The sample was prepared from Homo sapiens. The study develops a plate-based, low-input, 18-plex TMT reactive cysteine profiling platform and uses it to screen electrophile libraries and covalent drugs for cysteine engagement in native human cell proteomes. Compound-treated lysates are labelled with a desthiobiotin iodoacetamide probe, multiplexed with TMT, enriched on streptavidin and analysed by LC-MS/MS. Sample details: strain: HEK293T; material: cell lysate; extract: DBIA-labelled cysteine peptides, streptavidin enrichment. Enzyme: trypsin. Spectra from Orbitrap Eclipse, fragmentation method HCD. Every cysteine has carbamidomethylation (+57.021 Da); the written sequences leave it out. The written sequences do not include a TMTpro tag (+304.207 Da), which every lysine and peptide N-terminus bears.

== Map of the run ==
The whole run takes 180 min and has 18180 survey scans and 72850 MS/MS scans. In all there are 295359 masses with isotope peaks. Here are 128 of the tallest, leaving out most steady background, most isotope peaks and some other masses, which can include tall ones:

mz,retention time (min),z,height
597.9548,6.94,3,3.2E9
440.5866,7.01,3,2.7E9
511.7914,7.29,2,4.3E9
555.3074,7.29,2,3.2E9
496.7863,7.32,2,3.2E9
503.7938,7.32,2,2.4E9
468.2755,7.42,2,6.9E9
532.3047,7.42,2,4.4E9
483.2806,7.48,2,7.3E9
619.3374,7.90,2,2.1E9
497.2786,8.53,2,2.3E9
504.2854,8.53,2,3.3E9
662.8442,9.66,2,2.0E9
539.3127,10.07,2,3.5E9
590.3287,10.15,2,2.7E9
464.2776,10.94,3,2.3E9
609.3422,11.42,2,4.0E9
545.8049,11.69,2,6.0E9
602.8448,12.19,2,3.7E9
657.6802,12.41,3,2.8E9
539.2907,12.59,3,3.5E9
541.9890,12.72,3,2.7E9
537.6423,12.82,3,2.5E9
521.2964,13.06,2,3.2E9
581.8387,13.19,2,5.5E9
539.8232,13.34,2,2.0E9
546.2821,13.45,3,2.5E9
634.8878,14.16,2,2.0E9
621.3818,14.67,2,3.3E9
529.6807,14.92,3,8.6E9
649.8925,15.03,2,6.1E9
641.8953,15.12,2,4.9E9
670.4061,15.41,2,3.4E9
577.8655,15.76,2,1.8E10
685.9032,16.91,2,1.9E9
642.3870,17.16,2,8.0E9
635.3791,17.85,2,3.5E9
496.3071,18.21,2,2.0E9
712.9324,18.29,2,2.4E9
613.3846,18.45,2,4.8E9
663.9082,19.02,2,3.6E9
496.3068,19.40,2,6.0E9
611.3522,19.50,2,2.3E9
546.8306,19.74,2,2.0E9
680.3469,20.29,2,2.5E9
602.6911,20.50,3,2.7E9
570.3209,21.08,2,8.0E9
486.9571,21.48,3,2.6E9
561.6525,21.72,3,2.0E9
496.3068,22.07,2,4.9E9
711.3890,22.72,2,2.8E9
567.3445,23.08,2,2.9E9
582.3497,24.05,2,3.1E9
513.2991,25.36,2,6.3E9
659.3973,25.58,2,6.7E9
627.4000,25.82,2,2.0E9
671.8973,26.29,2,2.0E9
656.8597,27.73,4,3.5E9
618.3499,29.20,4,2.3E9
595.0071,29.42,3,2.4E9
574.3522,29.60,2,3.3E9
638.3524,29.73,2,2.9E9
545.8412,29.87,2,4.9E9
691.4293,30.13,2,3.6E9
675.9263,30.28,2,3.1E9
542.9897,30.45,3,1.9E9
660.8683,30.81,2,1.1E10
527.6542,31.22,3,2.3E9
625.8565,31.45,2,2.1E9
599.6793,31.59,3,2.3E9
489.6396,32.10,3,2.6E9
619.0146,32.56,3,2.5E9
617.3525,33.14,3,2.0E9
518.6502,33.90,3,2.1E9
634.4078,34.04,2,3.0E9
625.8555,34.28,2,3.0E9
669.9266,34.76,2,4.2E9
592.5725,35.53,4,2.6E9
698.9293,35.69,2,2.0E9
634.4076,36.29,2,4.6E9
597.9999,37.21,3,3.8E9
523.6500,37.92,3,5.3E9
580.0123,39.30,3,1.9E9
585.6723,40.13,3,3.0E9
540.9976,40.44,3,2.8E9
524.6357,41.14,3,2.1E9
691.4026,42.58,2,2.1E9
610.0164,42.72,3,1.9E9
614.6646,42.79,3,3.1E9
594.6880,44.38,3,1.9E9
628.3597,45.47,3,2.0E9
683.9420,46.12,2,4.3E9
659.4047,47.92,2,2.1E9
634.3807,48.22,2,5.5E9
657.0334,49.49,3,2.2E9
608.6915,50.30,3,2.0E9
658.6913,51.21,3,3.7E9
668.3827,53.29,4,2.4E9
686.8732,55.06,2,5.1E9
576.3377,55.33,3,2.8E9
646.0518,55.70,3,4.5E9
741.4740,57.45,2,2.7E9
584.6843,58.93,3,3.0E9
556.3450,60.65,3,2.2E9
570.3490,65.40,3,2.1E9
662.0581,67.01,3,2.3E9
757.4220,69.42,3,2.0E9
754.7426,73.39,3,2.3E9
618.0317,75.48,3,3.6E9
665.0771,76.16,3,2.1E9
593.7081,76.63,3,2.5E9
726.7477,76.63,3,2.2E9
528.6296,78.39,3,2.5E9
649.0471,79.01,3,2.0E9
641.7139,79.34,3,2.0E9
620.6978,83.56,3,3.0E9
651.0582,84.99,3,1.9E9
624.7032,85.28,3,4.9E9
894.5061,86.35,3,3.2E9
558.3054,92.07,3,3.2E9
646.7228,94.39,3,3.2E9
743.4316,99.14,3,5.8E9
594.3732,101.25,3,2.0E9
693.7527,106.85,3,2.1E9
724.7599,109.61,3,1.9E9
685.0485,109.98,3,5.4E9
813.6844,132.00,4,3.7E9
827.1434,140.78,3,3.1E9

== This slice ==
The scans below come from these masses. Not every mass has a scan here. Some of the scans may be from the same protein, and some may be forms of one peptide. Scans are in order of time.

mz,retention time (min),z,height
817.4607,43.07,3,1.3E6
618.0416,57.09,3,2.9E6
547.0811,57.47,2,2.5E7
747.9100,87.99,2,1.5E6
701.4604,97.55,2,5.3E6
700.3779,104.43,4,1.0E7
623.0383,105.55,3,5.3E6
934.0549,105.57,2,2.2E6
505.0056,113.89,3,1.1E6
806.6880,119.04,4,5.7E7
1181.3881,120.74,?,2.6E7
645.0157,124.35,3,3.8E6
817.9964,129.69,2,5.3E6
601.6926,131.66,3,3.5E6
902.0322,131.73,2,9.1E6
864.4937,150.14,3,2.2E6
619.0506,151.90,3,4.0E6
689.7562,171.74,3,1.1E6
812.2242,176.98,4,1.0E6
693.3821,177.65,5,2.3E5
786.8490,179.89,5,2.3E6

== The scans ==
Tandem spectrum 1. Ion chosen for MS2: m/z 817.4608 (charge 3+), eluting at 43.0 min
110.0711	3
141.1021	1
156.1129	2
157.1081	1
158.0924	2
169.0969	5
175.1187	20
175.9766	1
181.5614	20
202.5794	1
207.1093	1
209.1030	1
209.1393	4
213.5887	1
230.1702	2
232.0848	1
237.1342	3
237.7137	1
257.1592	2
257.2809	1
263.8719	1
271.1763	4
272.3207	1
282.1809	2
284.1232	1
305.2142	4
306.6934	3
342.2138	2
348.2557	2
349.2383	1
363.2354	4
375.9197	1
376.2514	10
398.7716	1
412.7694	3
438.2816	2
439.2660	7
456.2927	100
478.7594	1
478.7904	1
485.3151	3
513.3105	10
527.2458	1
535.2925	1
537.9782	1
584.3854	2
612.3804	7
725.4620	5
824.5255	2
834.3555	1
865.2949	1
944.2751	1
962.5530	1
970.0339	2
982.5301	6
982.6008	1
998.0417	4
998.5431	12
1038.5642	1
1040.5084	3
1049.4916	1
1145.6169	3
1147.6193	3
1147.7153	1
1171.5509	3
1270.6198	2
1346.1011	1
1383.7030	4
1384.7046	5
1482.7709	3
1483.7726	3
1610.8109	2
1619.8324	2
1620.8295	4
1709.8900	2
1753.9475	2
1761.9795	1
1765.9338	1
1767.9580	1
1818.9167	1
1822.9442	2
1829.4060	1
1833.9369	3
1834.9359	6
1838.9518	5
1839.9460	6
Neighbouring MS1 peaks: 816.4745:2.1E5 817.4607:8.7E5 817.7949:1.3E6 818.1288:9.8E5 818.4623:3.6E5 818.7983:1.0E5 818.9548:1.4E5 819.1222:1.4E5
Assignments:
- y1 +R, 175.1187
- y4 +PAL, 456.2927
- y9, 982.5301
- b1 +A, 376.2514
- b2 +H, 513.3105
- b2++, 257.1592
- b3 +V, 612.3804
- b3++, 306.6934
- b4 +I, 725.4620
- b4++, 363.2354
- b5 +V, 824.5255
- b5++, 412.7694
- b16++, 998.0417
- y1-H2O, 157.1081
- y1-NH3, 158.0924
- y2-NH3, 271.1763
- y3-NH3, 342.2138
- y4-H2O, 438.2816
- y4-NH3, 439.2660
- a1, 348.2557
- a2, 485.3151
- a3, 584.3854
- internal PA-CO, 141.1021
- internal PA, 169.0969
- internal HV-CO, 209.1393
- internal HV, 237.1342
- internal PAL, 282.1809
- internal DPA, 284.1232
- internal PNSID, 527.2458
- H immonium, 110.0711
- intact tag, 305.2142
Likeliest peptide: AHVIVMAATNRPNSIDPALR
Reliability: fairly confident, 90%
Source protein: Transitional endoplasmic reticulum ATPase (VCP, P55072)

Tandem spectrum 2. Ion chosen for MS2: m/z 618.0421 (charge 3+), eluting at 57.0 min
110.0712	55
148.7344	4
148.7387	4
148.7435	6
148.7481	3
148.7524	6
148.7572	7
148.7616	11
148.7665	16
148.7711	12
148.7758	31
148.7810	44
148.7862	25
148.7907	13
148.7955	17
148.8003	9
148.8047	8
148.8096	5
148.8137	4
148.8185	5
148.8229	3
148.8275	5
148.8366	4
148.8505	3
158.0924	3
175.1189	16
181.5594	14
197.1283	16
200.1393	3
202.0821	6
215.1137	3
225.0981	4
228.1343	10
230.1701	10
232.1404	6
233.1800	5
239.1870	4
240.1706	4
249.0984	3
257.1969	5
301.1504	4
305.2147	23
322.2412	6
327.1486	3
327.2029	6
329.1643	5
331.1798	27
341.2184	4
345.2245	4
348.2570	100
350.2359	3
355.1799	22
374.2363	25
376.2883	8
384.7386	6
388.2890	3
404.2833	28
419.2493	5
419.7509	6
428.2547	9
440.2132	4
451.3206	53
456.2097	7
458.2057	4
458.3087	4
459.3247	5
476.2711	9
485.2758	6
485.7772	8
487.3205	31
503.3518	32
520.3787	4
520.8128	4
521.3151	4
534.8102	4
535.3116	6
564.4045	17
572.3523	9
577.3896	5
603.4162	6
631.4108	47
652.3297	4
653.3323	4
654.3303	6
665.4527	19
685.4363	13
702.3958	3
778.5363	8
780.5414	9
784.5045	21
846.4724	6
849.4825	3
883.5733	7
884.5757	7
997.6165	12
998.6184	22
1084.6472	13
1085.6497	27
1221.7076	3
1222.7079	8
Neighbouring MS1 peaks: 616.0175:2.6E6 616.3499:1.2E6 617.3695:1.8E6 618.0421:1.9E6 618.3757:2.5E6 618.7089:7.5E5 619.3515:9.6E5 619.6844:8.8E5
Assignments:
- y1 +R, 175.1189
- y2 +G, 232.1404
- y3 +I, 345.2245
- y4 +L, 458.3087
- y5 +N, 572.3523
- y6 +I, 685.4363
- y7 +V, 784.5045
- y8 +V, 883.5733
- y9 +N, 997.6165
- y10 +S, 1084.6472
- y11 +H, 1221.7076
- b1 +V, 404.2833
- b2 +V, 503.3518
- b3 +Q, 631.4108
- b4++ +H, 384.7386
- b5++ +S, 428.2547
- b6++ +N, 485.2758
- b7++ +V, 534.8102
- y1-NH3, 158.0924
- y2-NH3, 215.1137
- b5-H2O++, 419.2493
- b6-H2O++, 476.2711
- a1, 376.2883
- a3, 603.4162
- internal SNV, 301.1504
- internal VIN, 327.2029
- internal INL, 341.2184
- H immonium, 110.0712
- intact tag, 305.2147
- b5-H2O++ isotope, 419.7509
- y8 isotope, 884.5757
Likeliest peptide: VVQHSNVVINLIGR
Reliability: confident, 99%
Source protein: NADH dehydrogenase [ubiquinone] 1 alpha subcomplex subunit 9, mitochondrial (NDUFA9, Q16795)

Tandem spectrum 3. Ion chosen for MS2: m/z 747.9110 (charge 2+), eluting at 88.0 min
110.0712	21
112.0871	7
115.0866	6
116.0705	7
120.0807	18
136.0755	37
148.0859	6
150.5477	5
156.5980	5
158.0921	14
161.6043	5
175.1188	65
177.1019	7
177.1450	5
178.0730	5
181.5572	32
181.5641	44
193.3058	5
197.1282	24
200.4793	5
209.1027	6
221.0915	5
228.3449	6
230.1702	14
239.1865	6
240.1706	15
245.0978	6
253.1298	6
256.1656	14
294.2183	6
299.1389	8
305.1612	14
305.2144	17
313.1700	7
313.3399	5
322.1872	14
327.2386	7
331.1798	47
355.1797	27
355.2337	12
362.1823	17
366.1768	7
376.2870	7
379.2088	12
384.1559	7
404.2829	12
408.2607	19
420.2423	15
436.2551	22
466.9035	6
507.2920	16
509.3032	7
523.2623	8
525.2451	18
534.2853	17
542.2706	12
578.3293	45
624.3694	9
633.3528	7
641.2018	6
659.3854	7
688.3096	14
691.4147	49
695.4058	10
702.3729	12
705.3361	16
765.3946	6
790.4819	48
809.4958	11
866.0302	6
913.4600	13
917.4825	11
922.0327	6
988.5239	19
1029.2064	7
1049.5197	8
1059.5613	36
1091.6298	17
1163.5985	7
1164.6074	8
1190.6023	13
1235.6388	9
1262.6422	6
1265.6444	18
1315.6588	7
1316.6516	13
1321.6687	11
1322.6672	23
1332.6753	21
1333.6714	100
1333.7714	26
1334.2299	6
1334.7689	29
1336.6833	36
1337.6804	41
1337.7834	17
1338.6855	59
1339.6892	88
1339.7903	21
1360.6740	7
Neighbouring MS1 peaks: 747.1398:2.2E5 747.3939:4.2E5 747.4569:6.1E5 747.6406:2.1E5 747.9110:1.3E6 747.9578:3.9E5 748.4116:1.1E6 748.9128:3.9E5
Assignments:
- y1 +R, 175.1188
- y2 +F, 322.1872
- y3 +G, 379.2088
- y4 +Y, 542.2706
- y5 +Y, 705.3361
- y7 +LV, 917.4825
- y8 +A, 988.5239
- y9 +A, 1059.5613
- b1 +M, 436.2551
- b2 +A, 507.2920
- b3 +A, 578.3293
- b4 +L, 691.4147
- b5 +V, 790.4819
- y1-NH3, 158.0921
- y2-NH3, 305.1612
- y3-NH3, 362.1823
- y4-NH3, 525.2451
- y5-NH3, 688.3096
- a1, 408.2607
- internal AAL, 256.1656
- internal AALV, 355.2337
- internal YYG, 384.1559
- R-NH3 immonium, 112.0871
- F immonium, 120.0807
- Y immonium, 136.0755
- intact tag, 305.2144
Likeliest peptide: MAALVYYGFR
Reliability: confident, 99%
Source protein: Long-chain fatty acid transport protein 4 (SLC27A4, Q6P1M0)

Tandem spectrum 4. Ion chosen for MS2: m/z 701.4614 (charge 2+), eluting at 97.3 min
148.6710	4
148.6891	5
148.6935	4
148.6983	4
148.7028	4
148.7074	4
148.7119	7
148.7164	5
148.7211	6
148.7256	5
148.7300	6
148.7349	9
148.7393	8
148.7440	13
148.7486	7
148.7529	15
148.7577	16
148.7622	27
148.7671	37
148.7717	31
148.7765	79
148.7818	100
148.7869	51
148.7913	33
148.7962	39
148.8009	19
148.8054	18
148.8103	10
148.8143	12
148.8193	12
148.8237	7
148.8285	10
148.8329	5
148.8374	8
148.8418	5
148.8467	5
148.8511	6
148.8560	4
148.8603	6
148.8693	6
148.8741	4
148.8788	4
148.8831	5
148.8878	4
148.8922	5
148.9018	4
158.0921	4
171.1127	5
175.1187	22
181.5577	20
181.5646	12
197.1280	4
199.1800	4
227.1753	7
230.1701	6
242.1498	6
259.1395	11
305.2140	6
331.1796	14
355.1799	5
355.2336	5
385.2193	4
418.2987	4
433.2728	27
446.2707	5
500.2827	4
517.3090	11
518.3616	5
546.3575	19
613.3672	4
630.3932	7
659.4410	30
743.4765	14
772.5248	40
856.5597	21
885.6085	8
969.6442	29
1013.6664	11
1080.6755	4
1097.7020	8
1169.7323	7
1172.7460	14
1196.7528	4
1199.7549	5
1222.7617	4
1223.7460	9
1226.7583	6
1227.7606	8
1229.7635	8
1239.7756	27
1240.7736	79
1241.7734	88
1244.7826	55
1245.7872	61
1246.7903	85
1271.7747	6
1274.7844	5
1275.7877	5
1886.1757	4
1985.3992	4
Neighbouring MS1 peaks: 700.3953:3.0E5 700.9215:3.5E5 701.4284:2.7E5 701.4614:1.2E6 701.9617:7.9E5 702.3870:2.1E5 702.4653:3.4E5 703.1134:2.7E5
Assignments:
- y1 +R, 175.1187
- y4 +GLT, 446.2707
- y5 +A, 517.3090
- y6 +I, 630.3932
- y7 +L, 743.4765
- y8 +L, 856.5597
- y9 +L, 969.6442
- b1 +Q, 433.2728
- b2 +L, 546.3575
- b3 +L, 659.4410
- b4 +L, 772.5248
- b5 +I, 885.6085
- b7 +AG, 1013.6664
- y1-NH3, 158.0921
- y2-NH3, 259.1395
- y5-NH3, 500.2827
- y6-NH3, 613.3672
- a2, 518.3616
- intact tag, 305.2140
Likeliest peptide: QLLLIAGLTR
Reliability: confident, 99%
Source protein: Cell division cycle protein 23 homolog (CDC23, Q9UJX2)

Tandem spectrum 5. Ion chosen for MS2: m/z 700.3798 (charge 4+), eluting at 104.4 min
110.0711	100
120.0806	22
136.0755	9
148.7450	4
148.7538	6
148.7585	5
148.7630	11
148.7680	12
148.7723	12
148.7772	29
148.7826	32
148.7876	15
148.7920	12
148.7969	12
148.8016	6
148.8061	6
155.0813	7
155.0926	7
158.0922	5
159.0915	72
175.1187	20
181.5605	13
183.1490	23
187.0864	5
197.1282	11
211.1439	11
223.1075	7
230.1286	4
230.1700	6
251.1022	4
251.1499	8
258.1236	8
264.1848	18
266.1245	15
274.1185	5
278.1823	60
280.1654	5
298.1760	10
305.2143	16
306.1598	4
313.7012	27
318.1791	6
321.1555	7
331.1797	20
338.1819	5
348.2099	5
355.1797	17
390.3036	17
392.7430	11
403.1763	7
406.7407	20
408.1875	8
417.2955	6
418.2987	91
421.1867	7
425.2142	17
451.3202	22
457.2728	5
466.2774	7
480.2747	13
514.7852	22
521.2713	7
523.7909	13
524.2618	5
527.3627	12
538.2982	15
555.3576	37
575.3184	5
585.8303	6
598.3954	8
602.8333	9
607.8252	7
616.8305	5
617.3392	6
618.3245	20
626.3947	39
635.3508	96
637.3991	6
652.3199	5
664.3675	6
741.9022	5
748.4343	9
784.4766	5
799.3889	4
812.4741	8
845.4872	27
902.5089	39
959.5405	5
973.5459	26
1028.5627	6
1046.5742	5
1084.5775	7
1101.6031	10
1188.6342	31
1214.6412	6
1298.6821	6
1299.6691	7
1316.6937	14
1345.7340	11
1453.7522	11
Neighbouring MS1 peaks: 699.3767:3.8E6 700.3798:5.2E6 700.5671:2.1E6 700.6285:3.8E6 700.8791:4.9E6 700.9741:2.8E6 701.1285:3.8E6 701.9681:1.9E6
Assignments:
- y1 +R, 175.1187
- y2 +Y, 338.1819
- y3 +S, 425.2142
- y4 +L, 538.2982
- y5 +P, 635.3508
- y5++, 318.1791
- y6 +L, 748.4343
- y7 +P, 845.4872
- y8 +G, 902.5089
- y9 +A, 973.5459
- y10 +Q, 1101.6031
- y11 +S, 1188.6342
- y12 +Q, 1316.6937
- y13 +H, 1453.7522
- b1 +L, 418.2987
- b2 +H, 555.3576
- b2++, 278.1823
- b3 +A, 626.3947
- b3++, 313.7012
- b4 +W, 812.4741
- b4++, 406.7407
- b5 +F, 959.5405
- b5++, 480.2747
- b6 +S, 1046.5742
- b6++, 523.7909
- b7++ +W, 616.8305
- b8 +L, 1345.7340
- b9++ +H, 741.9022
- y1-NH3, 158.0922
- y2-NH3, 321.1555
- y3-NH3, 408.1875
- y4-NH3, 521.2713
- y5-H2O, 617.3392
- y5-NH3, 618.3245
- y10-NH3, 1084.5775
- y12-H2O, 1298.6821
- y12-NH3, 1299.6691
- b6-H2O, 1028.5627
- b6-H2O++, 514.7852
- b7-H2O, 1214.6412
- b7-H2O++, 607.8252
- b8-H2O++, 664.3675
- a1, 390.3036
- a2, 527.3627
- a3, 598.3954
- a4, 784.4766
- internal GP, 155.0813
- internal PL-CO, 183.1490
- internal PL, 211.1439
- internal SY-CO, 223.1075
- internal AW-CO, 230.1286
- internal SY, 251.1022
- internal LH, 251.1499
- internal AW, 258.1236
- internal HQ, 266.1245
- internal SW, 274.1185
- internal PLS-H2O, 280.1654
- internal PLS, 298.1760
- internal WFS-H2O, 403.1763
- internal WFS, 421.1867
- internal SWLH, 524.2618
- H immonium, 110.0711
- F immonium, 120.0806
- Y immonium, 136.0755
- W immonium, 159.0915
- intact tag, 305.2143
Likeliest peptide: LHAWFSWLHQSQAGPLPLSYR
Reliability: confident, 99%
Source protein: Mannosyl-oligosaccharide glucosidase (MOGS, Q13724)

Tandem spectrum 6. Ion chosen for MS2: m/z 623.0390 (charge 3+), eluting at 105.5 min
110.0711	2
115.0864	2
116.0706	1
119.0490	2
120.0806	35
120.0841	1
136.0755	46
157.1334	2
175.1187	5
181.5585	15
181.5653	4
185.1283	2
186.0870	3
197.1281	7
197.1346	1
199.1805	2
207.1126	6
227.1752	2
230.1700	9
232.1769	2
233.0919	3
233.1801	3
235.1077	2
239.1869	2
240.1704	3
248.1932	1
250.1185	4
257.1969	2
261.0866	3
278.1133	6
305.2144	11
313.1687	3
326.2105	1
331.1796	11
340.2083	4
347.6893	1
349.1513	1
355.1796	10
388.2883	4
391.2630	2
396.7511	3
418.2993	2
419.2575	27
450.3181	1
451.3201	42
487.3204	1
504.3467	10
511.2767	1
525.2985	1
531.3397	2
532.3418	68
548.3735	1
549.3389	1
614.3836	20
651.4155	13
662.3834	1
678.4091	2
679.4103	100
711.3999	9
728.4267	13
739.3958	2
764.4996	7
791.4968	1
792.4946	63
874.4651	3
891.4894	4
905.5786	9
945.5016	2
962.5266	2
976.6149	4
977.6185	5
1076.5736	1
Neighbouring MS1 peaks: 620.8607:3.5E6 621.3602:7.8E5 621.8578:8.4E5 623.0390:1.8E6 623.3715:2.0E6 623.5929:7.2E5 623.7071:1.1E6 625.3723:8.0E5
Assignments:
- y1 +K, 451.3201
- y2 +Y, 614.3836
- y3 +N, 728.4267
- y4 +Y, 891.4894
- y5 +A, 962.5266
- b1 +N, 419.2575
- b2 +L, 532.3418
- b3 +F, 679.4103
- b4 +I, 792.4946
- b5 +L, 905.5786
- b6 +A, 976.6149
- y3-NH3, 711.3999
- y4-NH3, 874.4651
- y5-NH3, 945.5016
- b3-NH3, 662.3834
- a1, 391.2630
- a2, 504.3467
- a3, 651.4155
- a4, 764.4996
- internal LA-CO, 157.1334
- internal LA, 185.1283
- internal IL-CO, 199.1805
- internal AY-CO, 207.1126
- internal IL, 227.1752
- internal AY, 235.1077
- internal YN-CO, 250.1185
- internal YN, 278.1133
- internal AYN, 349.1513
- F immonium, 120.0806
- Y immonium, 136.0755
- intact tag, 305.2144
- b6 isotope, 977.6185
Likeliest peptide: NLFILAYNYK
Reliability: confident, 99%
Source protein: Fatty acid CoA ligase Acsl3 (ACSL3, O95573)

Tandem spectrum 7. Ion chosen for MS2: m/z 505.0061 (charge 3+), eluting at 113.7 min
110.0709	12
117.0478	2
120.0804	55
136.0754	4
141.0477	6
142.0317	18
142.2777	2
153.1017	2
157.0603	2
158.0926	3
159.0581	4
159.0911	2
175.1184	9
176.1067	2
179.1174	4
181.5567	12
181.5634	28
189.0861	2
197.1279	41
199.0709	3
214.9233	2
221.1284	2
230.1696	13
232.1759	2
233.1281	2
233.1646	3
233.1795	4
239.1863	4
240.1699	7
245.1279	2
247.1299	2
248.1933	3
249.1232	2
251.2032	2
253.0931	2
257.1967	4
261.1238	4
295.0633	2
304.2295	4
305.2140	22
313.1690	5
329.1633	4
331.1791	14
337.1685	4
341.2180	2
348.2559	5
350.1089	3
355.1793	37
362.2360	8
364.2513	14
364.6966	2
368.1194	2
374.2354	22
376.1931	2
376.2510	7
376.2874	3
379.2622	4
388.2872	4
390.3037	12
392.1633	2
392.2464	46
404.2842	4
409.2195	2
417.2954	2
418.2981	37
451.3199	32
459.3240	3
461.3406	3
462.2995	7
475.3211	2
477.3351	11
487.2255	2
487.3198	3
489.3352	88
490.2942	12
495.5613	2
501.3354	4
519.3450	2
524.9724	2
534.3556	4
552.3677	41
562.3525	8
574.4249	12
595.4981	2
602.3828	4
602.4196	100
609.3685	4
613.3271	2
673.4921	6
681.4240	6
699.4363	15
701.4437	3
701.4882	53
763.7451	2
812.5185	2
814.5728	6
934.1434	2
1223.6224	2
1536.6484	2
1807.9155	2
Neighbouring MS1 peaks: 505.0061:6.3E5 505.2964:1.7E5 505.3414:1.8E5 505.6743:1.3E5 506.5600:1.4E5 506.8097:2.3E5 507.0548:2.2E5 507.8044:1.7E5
Assignments:
- y1 +K, 451.3199
- y2 +T, 552.3677
- y3 +F, 699.4363
- y4 +L, 812.5185
- b1 +L, 418.2981
- b2 +A, 489.3352
- b3 +I, 602.4196
- b4 +V, 701.4882
- b5 +L, 814.5728
- y2-H2O, 534.3556
- y3-H2O, 681.4240
- y3-H2O++, 341.2180
- a1, 390.3037
- a2, 461.3406
- a3, 574.4249
- a4, 673.4921
- internal FT-CO, 221.1284
- internal FT, 249.1232
- F immonium, 120.0804
- intact tag, 305.2140
Likeliest peptide: LAIVLFTK
Reliability: confident, 99%
Source protein: Retinol dehydrogenase 13 (RDH13, Q8NBN7)

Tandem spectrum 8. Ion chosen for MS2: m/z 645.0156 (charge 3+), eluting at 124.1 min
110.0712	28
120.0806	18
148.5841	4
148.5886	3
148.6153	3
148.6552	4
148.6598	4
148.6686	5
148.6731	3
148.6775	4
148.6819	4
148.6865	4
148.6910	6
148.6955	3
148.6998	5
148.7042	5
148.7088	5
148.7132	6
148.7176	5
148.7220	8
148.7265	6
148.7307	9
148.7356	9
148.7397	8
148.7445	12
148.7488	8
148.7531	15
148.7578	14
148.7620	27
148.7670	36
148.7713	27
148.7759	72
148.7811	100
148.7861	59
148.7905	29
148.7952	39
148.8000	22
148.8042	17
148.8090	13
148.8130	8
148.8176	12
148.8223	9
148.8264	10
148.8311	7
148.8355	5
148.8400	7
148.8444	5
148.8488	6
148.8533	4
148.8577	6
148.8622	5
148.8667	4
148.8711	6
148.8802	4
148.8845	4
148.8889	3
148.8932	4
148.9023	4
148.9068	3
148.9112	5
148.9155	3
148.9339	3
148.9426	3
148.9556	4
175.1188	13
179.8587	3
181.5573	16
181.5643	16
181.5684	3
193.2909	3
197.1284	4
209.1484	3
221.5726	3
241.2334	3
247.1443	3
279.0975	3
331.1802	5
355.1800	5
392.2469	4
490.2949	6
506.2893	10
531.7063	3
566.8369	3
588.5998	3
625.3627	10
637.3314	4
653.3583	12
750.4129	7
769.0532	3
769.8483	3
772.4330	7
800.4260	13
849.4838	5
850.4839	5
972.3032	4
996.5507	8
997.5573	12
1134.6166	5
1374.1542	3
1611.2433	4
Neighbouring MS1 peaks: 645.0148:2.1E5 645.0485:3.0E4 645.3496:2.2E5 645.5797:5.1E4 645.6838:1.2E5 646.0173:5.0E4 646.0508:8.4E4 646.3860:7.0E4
Assignments:
- y1 +R, 175.1188
- y5, 637.3314
- y6 +L, 750.4129
- y7 +V, 849.4838
- y8 +F, 996.5507
- b1 +S, 392.2469
- b2 +N, 506.2893
- b3 +F, 653.3583
- b4 +F, 800.4260
- a3, 625.3627
- a4, 772.4330
- H immonium, 110.0712
- F immonium, 120.0806
Likeliest peptide: SNFFHFVLALYDR
Reliability: fairly confident, 90%
Source protein: Transcription factor COE2 (EBF2, Q9HAK2) (or a close relative)

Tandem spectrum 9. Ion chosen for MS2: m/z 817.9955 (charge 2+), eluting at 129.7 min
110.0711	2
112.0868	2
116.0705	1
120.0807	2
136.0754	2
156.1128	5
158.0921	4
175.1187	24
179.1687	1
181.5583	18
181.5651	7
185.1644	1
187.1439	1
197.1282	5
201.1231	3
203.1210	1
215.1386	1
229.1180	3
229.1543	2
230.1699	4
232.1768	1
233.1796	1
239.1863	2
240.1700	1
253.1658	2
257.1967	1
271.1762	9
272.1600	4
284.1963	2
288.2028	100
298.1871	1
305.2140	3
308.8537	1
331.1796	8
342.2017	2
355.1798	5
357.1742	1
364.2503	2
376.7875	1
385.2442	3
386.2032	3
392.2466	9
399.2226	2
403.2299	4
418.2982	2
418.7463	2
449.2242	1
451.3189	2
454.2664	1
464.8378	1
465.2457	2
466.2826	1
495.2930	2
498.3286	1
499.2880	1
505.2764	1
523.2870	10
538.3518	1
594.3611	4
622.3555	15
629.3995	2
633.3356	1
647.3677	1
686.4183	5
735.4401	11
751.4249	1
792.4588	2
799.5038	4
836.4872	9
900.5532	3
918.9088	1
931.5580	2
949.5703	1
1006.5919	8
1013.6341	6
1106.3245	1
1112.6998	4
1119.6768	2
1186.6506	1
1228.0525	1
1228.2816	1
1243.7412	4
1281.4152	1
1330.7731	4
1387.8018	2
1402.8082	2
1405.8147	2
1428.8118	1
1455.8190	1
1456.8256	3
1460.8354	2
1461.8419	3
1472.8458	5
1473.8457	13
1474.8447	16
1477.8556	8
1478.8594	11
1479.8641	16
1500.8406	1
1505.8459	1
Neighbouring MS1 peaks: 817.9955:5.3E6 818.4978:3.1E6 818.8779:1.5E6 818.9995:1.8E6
Assignments:
- y1 +R, 175.1187
- y2 +L, 288.2028
- y3 +D, 403.2299
- y5 +LI, 629.3995
- y6 +G, 686.4183
- y7 +L, 799.5038
- y8 +T, 900.5532
- y9 +L, 1013.6341
- y10 +V, 1112.6998
- y11 +M, 1243.7412
- b1 +S, 392.2466
- b2 +M, 523.2870
- b3 +V, 622.3555
- b4 +L, 735.4401
- b5 +T, 836.4872
- b6 +L, 949.5703
- b7 +G, 1006.5919
- b8 +L, 1119.6768
- y1-NH3, 158.0921
- y2-NH3, 271.1762
- y3-NH3, 386.2032
- y4-NH3, 499.2880
- b2-H2O, 505.2764
- b6-H2O, 931.5580
- a1, 364.2503
- a2, 495.2930
- a3, 594.3611
- internal LT-CO, 187.1439
- internal LT-H2O, 197.1282
- internal ID-CO, 201.1231
- internal LT, 215.1386
- internal ID, 229.1180
- internal TLG, 272.1600
- internal LGL, 284.1963
- internal LID, 342.2017
- internal LTLG, 385.2442
- internal GLID, 399.2226
- R-NH3 immonium, 112.0868
- intact tag, 305.2140
Likeliest peptide: SMVLTLGLIDLR
Reliability: confident, 99%
Source protein: ATP synthase mitochondrial F1 complex assembly factor 2 (ATPAF2, Q8N5M1)

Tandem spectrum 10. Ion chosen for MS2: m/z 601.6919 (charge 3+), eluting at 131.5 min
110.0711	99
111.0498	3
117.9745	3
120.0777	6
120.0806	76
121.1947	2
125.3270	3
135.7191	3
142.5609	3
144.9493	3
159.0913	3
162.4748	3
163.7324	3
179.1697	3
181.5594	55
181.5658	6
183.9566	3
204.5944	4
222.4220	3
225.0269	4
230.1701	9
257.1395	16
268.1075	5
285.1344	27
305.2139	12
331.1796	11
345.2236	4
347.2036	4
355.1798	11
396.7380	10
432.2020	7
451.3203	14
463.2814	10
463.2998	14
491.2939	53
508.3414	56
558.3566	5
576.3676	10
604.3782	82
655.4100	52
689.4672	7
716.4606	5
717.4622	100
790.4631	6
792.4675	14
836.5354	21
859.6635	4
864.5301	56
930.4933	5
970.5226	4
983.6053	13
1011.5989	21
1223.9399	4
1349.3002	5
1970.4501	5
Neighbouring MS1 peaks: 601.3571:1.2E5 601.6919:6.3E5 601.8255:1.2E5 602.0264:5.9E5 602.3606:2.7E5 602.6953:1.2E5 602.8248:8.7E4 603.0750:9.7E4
Assignments:
- y1 +K, 451.3203
- y2 +G, 508.3414
- y3 +F, 655.4100
- y4 +H, 792.4675
- y4++, 396.7380
- b1 +W, 491.2939
- b2 +L, 604.3782
- b3 +L, 717.4622
- b4 +F, 864.5301
- b5 +F, 1011.5989
- a1, 463.2998
- a3, 689.4672
- a4, 836.5354
- a5, 983.6053
- internal FH-CO, 257.1395
- internal FH, 285.1344
- internal FFH, 432.2020
- H immonium, 110.0711
- F immonium, 120.0806
- W immonium, 159.0913
- intact tag, 305.2139
Likeliest peptide: WLLFFHFGK
Reliability: confident, 99%
Source protein: DnaJ homolog subfamily C member 10 (DNAJC10, Q8IXB1)

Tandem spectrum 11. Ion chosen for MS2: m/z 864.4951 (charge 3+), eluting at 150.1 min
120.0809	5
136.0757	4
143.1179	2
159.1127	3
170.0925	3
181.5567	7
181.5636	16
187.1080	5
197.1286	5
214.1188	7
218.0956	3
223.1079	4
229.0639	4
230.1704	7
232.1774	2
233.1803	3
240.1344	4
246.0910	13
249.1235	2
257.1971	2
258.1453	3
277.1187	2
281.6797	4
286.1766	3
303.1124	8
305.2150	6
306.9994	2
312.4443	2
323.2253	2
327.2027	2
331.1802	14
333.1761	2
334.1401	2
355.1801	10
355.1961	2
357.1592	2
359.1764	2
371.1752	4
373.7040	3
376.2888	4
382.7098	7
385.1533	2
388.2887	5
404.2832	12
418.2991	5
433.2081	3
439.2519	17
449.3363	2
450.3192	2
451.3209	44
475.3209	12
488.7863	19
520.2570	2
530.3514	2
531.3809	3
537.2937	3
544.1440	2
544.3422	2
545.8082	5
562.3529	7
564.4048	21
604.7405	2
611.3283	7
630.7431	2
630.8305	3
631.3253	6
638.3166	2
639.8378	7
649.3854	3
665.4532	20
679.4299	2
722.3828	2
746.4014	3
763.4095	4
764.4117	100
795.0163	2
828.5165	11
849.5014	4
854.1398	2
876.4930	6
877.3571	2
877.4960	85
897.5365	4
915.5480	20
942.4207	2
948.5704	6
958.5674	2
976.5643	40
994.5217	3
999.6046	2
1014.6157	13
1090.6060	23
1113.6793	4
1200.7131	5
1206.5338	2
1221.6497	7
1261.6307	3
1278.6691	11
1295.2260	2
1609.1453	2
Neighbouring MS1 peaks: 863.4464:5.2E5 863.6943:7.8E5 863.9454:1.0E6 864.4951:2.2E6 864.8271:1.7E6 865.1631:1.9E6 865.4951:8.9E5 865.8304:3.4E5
Assignments:
- y1 +K, 451.3209
- y2 +L, 564.4048
- y3 +T, 665.4532
- y4 +Y, 828.5165
- y5 +S, 915.5480
- y6 +V, 1014.6157
- y7 +V, 1113.6793
- y8 +S, 1200.7131
- b1 +V, 404.2832
- b2 +A, 475.3209
- b3 +S, 562.3529
- b4 +S, 649.3854
- b5 +D, 764.4117
- b6 +L, 877.4960
- b7 +V, 976.5643
- b8 +N, 1090.6060
- b9 +M, 1221.6497
- b10 +G, 1278.6691
- y5-H2O, 897.5365
- b3-H2O, 544.3422
- b5-H2O, 746.4014
- a1, 376.2888
- a6, 849.5014
- a7, 948.5704
- internal SV-CO, 159.1127
- internal SV, 187.1080
- internal VN, 214.1188
- internal NM-CO, 218.0956
- internal GIS-H2O, 240.1344
- internal NM, 246.0910
- internal GIS, 258.1453
- internal SVV, 286.1766
- internal NMG, 303.1124
- internal LVN, 327.2027
- Y immonium, 136.0757
- intact tag, 305.2150
Likeliest peptide: VASSDLVNMGISVVSYTLK
Reliability: confident, 99%
Source protein: Flotillin-1 (FLOT1, O75955)

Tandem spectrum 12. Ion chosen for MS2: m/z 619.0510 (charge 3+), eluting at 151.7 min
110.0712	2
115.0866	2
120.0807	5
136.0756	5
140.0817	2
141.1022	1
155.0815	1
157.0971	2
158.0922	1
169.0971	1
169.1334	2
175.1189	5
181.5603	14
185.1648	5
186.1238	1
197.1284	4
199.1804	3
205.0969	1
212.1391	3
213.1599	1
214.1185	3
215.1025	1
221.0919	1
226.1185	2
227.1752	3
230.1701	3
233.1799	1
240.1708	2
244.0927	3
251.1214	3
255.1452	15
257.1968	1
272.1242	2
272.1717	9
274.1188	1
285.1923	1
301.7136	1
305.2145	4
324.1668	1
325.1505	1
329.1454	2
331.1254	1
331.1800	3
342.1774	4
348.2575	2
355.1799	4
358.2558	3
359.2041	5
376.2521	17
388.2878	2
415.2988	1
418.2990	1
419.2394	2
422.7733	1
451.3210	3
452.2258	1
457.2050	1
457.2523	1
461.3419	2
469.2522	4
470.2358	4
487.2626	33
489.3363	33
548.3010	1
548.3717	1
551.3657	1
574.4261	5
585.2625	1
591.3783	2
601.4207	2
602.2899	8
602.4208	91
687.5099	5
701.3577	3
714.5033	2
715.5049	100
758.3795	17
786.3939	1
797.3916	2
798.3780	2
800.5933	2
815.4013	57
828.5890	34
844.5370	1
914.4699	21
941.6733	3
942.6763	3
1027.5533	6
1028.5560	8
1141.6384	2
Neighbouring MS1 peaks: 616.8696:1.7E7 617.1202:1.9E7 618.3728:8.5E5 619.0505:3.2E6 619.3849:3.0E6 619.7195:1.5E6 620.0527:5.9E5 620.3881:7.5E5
Assignments:
- y1 +R, 175.1189
- y2 +P, 272.1717
- y3 +S, 359.2041
- y4 +Q, 487.2626
- y5 +D, 602.2899
- y6 +V, 701.3577
- y7 +G, 758.3795
- y8 +G, 815.4013
- y9 +V, 914.4699
- y10 +L, 1027.5533
- b1 +A, 376.2521
- b2 +L, 489.3363
- b3 +L, 602.4208
- b4 +L, 715.5049
- b5 +L, 828.5890
- b6 +L, 941.6733
- y1-NH3, 158.0922
- y2-NH3, 255.1452
- y3-NH3, 342.1774
- y4-H2O, 469.2522
- y4-NH3, 470.2358
- y5-NH3, 585.2625
- y8-H2O, 797.3916
- y8-NH3, 798.3780
- a1, 348.2575
- a2, 461.3419
- a3, 574.4261
- a4, 687.5099
- a5, 800.5933
- internal VG, 157.0971
- internal LV-CO, 185.1648
- internal LL-CO, 199.1804
- internal LV, 213.1599
- internal VGG, 214.1185
- internal VD, 215.1025
- internal LL, 227.1752
- internal DQ, 244.0927
- internal GVD, 272.1242
- internal GGVD, 329.1454
- internal DQS, 331.1254
- intact tag, 305.2145
- y10 isotope, 1028.5560
Likeliest peptide: ALLLLLVGGVDQSPR
Reliability: confident, 99%
Source protein: DNA replication licensing factor MCM7 (MCM7, P33993)

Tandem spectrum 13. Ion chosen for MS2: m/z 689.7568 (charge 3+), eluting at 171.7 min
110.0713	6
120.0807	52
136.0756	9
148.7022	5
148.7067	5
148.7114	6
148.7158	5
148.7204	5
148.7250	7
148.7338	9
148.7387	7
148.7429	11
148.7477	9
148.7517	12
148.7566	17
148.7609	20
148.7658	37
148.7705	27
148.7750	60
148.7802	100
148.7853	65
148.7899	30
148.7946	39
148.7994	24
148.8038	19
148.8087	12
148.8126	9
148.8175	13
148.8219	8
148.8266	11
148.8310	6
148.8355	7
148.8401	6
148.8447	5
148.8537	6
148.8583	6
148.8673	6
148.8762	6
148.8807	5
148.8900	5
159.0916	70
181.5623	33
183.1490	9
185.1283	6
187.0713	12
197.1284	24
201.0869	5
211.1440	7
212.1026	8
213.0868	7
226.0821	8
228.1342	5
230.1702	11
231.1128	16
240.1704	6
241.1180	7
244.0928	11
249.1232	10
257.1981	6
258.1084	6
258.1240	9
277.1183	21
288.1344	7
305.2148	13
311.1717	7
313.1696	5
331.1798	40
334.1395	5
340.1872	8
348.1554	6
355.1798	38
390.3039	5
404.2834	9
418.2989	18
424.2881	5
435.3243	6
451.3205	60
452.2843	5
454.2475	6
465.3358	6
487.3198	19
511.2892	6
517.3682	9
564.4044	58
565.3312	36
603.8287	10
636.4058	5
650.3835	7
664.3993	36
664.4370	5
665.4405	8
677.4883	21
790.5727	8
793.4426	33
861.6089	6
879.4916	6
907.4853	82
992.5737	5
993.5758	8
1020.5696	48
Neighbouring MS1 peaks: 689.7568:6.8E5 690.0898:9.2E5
Assignments:
- y1 +K, 451.3205
- y2 +L, 564.4044
- y3 +L, 677.4883
- y4 +L, 790.5727
- y5 +A, 861.6089
- b2 +PY, 565.3312
- b3 +V, 664.3993
- b4 +E, 793.4426
- b5 +N, 907.4853
- b6 +I, 1020.5696
- a3, 636.4058
- a5, 879.4916
- a6, 992.5737
- Y immonium, 136.0756
- W immonium, 159.0916
- intact tag, 305.2148
Likeliest peptide: PYVENIWALLLK
Reliability: confident, 99%
Source protein: Cullin-associated NEDD8-dissociated protein 1 (CAND1, Q86VP6)

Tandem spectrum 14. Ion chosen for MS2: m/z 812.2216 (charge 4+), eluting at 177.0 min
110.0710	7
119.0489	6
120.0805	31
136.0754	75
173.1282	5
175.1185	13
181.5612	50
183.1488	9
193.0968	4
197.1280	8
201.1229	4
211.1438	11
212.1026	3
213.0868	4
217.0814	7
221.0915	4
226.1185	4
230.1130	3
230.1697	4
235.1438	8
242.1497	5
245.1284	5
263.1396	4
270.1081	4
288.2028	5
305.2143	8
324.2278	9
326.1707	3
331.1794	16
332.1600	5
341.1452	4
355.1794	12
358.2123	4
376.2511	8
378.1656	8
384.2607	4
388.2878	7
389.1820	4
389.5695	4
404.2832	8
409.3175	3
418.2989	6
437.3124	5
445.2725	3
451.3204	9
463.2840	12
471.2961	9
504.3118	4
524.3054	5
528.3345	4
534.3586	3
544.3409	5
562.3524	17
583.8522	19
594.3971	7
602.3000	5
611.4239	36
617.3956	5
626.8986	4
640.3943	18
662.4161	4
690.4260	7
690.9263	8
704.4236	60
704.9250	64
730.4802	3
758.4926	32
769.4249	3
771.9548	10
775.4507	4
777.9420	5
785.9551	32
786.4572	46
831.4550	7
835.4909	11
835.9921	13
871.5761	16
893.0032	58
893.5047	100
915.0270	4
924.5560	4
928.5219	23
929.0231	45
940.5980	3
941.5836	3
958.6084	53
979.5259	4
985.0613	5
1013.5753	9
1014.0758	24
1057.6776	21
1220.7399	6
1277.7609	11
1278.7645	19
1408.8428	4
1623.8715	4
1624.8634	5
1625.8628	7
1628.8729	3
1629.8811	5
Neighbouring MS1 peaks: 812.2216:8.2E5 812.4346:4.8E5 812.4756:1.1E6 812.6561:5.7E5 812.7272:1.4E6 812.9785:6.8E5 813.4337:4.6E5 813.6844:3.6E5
Assignments:
- y1 +R, 175.1185
- y2 +L, 288.2028
- y5 +PLL, 611.4239
- y6 +F, 758.4926
- y7 +L, 871.5761
- y8 +S, 958.6084
- y9 +V, 1057.6776
- y10 +Y, 1220.7399
- y11 +G, 1277.7609
- b1 +V, 404.2832
- b6, 941.5836
- b6++, 471.2961
- b8++ +PQ, 583.8522
- b9++ +L, 640.3943
- b10++ +Q, 704.4236
- b11++ +Y, 785.9551
- b12++ +V, 835.4909
- b13++ +D, 893.0032
- b14++ +A, 928.5219
- b15++ +L, 985.0613
- b16++ +G, 1013.5753
- y3-NH3, 384.2607
- y5-NH3, 594.3971
- y8-H2O, 940.5980
- b6-NH3, 924.5560
- internal SL-CO, 173.1282
- internal PL-CO, 183.1488
- internal GY-CO, 193.0968
- internal SL, 201.1229
- internal PL, 211.1438
- internal GY, 221.0915
- internal PQ, 226.1185
- internal YV-CO, 235.1438
- internal QL, 242.1497
- internal FP, 245.1284
- internal YV, 263.1396
- internal PLL, 324.2278
- internal LFP, 358.2123
- internal YVD, 378.1656
- internal PLLL, 437.3124
- F immonium, 120.0805
- Y immonium, 136.0754
- intact tag, 305.2143
- b10++ isotope, 704.9250
- b11++ isotope, 786.4572
- b12++ isotope, 835.9921
- b13++ isotope, 893.5047
- b14++ isotope, 929.0231
Likeliest peptide: VVGRPQPQLQYVDALGYVSLFPLLLR
Reliability: confident, 99%
Source protein: Mannosyl-oligosaccharide glucosidase (MOGS, Q13724)

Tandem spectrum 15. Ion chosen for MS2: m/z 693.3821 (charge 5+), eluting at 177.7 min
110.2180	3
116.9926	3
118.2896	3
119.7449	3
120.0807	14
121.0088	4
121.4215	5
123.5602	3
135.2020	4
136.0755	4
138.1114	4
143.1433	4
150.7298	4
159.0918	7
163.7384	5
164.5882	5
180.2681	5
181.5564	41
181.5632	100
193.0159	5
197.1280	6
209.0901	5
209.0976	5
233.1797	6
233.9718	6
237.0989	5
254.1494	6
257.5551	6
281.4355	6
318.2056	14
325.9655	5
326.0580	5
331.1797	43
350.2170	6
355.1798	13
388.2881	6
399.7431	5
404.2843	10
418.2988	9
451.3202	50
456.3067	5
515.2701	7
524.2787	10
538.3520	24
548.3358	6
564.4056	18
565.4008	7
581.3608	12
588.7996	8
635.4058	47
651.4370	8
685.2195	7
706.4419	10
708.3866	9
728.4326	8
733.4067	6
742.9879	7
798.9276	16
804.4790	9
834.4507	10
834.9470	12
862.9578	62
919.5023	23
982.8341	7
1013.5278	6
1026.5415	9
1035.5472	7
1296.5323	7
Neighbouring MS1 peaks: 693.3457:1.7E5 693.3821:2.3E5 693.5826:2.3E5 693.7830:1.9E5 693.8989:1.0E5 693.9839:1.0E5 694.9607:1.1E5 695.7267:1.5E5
Assignments:
- y1 +K, 451.3202
- y2 +S, 538.3520
- y3 +P, 635.4058
- y3++, 318.2056
- y4 +A, 706.4419
- b1 +I, 418.2988
- b2 +Y, 581.3608
- b3 +F, 728.4326
- b10++, 798.9276
- b11++ +A, 834.4507
- b12++ +G, 862.9578
- b13++ +I, 919.5023
- b15++ +MT, 1035.5472
- b15-H2O++, 1026.5415
- F immonium, 120.0807
- Y immonium, 136.0755
- W immonium, 159.0918
- b11++ isotope, 834.9470
Likeliest peptide: IYFPIRDSWNAGIMTVMSALSVAPSK
Reliability: fairly confident, 90%
Source protein: MICOS complex subunit MIC13 (MICOS13, Q5XKP0)

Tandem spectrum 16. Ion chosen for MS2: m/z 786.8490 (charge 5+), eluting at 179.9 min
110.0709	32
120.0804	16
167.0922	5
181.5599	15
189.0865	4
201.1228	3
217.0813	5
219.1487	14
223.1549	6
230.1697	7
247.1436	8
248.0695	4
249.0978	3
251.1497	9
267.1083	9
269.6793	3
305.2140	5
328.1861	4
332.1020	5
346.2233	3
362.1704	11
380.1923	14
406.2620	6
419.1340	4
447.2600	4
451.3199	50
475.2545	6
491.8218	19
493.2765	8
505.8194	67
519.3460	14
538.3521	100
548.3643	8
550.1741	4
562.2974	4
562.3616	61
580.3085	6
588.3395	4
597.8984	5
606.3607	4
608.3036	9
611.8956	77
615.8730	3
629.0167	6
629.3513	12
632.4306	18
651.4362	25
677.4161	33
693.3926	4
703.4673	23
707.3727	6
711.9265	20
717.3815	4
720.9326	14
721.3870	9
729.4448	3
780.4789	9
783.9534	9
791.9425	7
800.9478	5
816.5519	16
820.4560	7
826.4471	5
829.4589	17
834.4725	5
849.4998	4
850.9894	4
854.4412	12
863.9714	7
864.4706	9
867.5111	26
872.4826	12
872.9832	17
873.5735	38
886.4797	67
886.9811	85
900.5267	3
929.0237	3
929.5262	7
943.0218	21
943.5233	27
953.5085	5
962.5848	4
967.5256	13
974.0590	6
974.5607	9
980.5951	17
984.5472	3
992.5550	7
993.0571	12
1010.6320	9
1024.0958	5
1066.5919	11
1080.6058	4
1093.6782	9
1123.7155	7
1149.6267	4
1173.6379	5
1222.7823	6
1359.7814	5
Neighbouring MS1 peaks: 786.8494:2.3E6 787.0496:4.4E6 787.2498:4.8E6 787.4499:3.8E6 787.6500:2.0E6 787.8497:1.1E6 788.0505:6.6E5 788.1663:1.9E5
Assignments:
- y1 +K, 451.3199
- y2 +S, 538.3521
- y2++, 269.6793
- y3 +L, 651.4362
- y4 +E, 780.4789
- y5 +S, 867.5111
- y6 +L, 980.5951
- y7 +L, 1093.6782
- y8++ +H, 615.8730
- y9 +E, 1359.7814
- y12++ +DLI, 850.9894
- y13++ +V, 900.5267
- y14++ +F, 974.0590
- b1 +T, 406.2620
- b2 +I, 519.3460
- b3 +I, 632.4306
- b4 +A, 703.4673
- b5 +L, 816.5519
- b6 +G, 873.5735
- b7 +H, 1010.6320
- b7++, 505.8194
- b8 +L, 1123.7155
- b8++, 562.3616
- b9 +V, 1222.7823
- b9++, 611.8956
- b10++ +M, 677.4161
- b11++ +S, 720.9326
- b12++ +C, 800.9478
- b13++ +G, 829.4589
- b14++ +N, 886.4797
- b15++ +I, 943.0218
- b16++ +V, 992.5550
- y5-H2O, 849.4998
- y6-H2O, 962.5848
- b11-H2O++, 711.9265
- b12-H2O++, 791.9425
- b13-H2O++, 820.4560
- internal SE-CO, 189.0865
- internal LS, 201.1228
- internal SE, 217.0813
- internal VF-CO, 219.1487
- internal HL-CO, 223.1549
- internal VF, 247.1436
- internal SC, 248.0695
- internal EH-H2O, 249.0978
- internal HL, 251.1497
- internal EH, 267.1083
- internal VDL, 328.1861
- internal CGN, 332.1020
- internal FVD, 362.1704
- internal IEH, 380.1923
- internal SCGN, 419.1340
- internal FVDL, 475.2545
- internal LIEH, 493.2765
- H immonium, 110.0709
- F immonium, 120.0804
- intact tag, 305.2140
- b14++ isotope, 886.9811
- b15++ isotope, 943.5233
- y14++ isotope, 974.5607
- b16++ isotope, 993.0571
Likeliest peptide: TIIALGHLVMSCGNIVFVDLIEHLLSELSK
Reliability: confident, 99%
Source protein: Cullin-associated NEDD8-dissociated protein 1 (CAND1, Q86VP6)

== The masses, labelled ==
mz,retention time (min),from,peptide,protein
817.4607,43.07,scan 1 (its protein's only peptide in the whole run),AHVIVMAATNRPNSIDPALR,VCP (rests on one peptide)
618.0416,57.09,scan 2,VVQHSNVVINLIGR,NDUFA9
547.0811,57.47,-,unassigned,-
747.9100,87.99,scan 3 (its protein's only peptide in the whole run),MAALVYYGFR,SLC27A4 (rests on one peptide)
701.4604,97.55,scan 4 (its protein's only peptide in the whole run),QLLLIAGLTR,CDC23 (rests on one peptide)
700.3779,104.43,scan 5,LHAWFSWLHQSQAGPLPLSYR,MOGS
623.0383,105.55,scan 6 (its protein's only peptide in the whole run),NLFILAYNYK,ACSL3 (rests on one peptide)
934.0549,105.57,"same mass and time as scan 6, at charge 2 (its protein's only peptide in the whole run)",NLFILAYNYK,ACSL3 (rests on one peptide)
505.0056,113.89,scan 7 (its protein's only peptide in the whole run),LAIVLFTK,RDH13 (rests on one peptide)
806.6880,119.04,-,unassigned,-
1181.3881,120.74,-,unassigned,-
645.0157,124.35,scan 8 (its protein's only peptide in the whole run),SNFFHFVLALYDR,EBF2 (or a close relative) (rests on one peptide)
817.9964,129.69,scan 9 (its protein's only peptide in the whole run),SMVLTLGLIDLR,ATPAF2 (rests on one peptide)
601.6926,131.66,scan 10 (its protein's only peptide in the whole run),WLLFFHFGK,DNAJC10 (rests on one peptide)
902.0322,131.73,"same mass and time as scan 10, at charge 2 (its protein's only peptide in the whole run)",WLLFFHFGK,DNAJC10 (rests on one peptide)
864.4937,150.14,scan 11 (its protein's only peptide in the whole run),VASSDLVNMGISVVSYTLK,FLOT1 (rests on one peptide)
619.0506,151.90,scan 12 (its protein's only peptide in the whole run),ALLLLLVGGVDQSPR,MCM7 (rests on one peptide)
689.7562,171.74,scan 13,PYVENIWALLLK,CAND1
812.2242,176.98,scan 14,VVGRPQPQLQYVDALGYVSLFPLLLR,MOGS
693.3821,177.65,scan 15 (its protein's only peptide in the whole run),IYFPIRDSWNAGIMTVMSALSVAPSK,MICOS13 (rests on one peptide)
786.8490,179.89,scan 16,TIIALGHLVMSCGNIVFVDLIEHLLSELSK,CAND1

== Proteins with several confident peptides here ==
- Scans 5 and 14: 2 peptides of Mannosyl-oligosaccharide glucosidase (MOGS, Q13724). These scans cover residues 541-561 and 675-700 of its 837 residues.
- Scans 13 and 16: 2 peptides of Cullin-associated NEDD8-dissociated protein 1 (CAND1, Q86VP6). These scans cover residues 195-224 and 927-938 of its 1230 residues.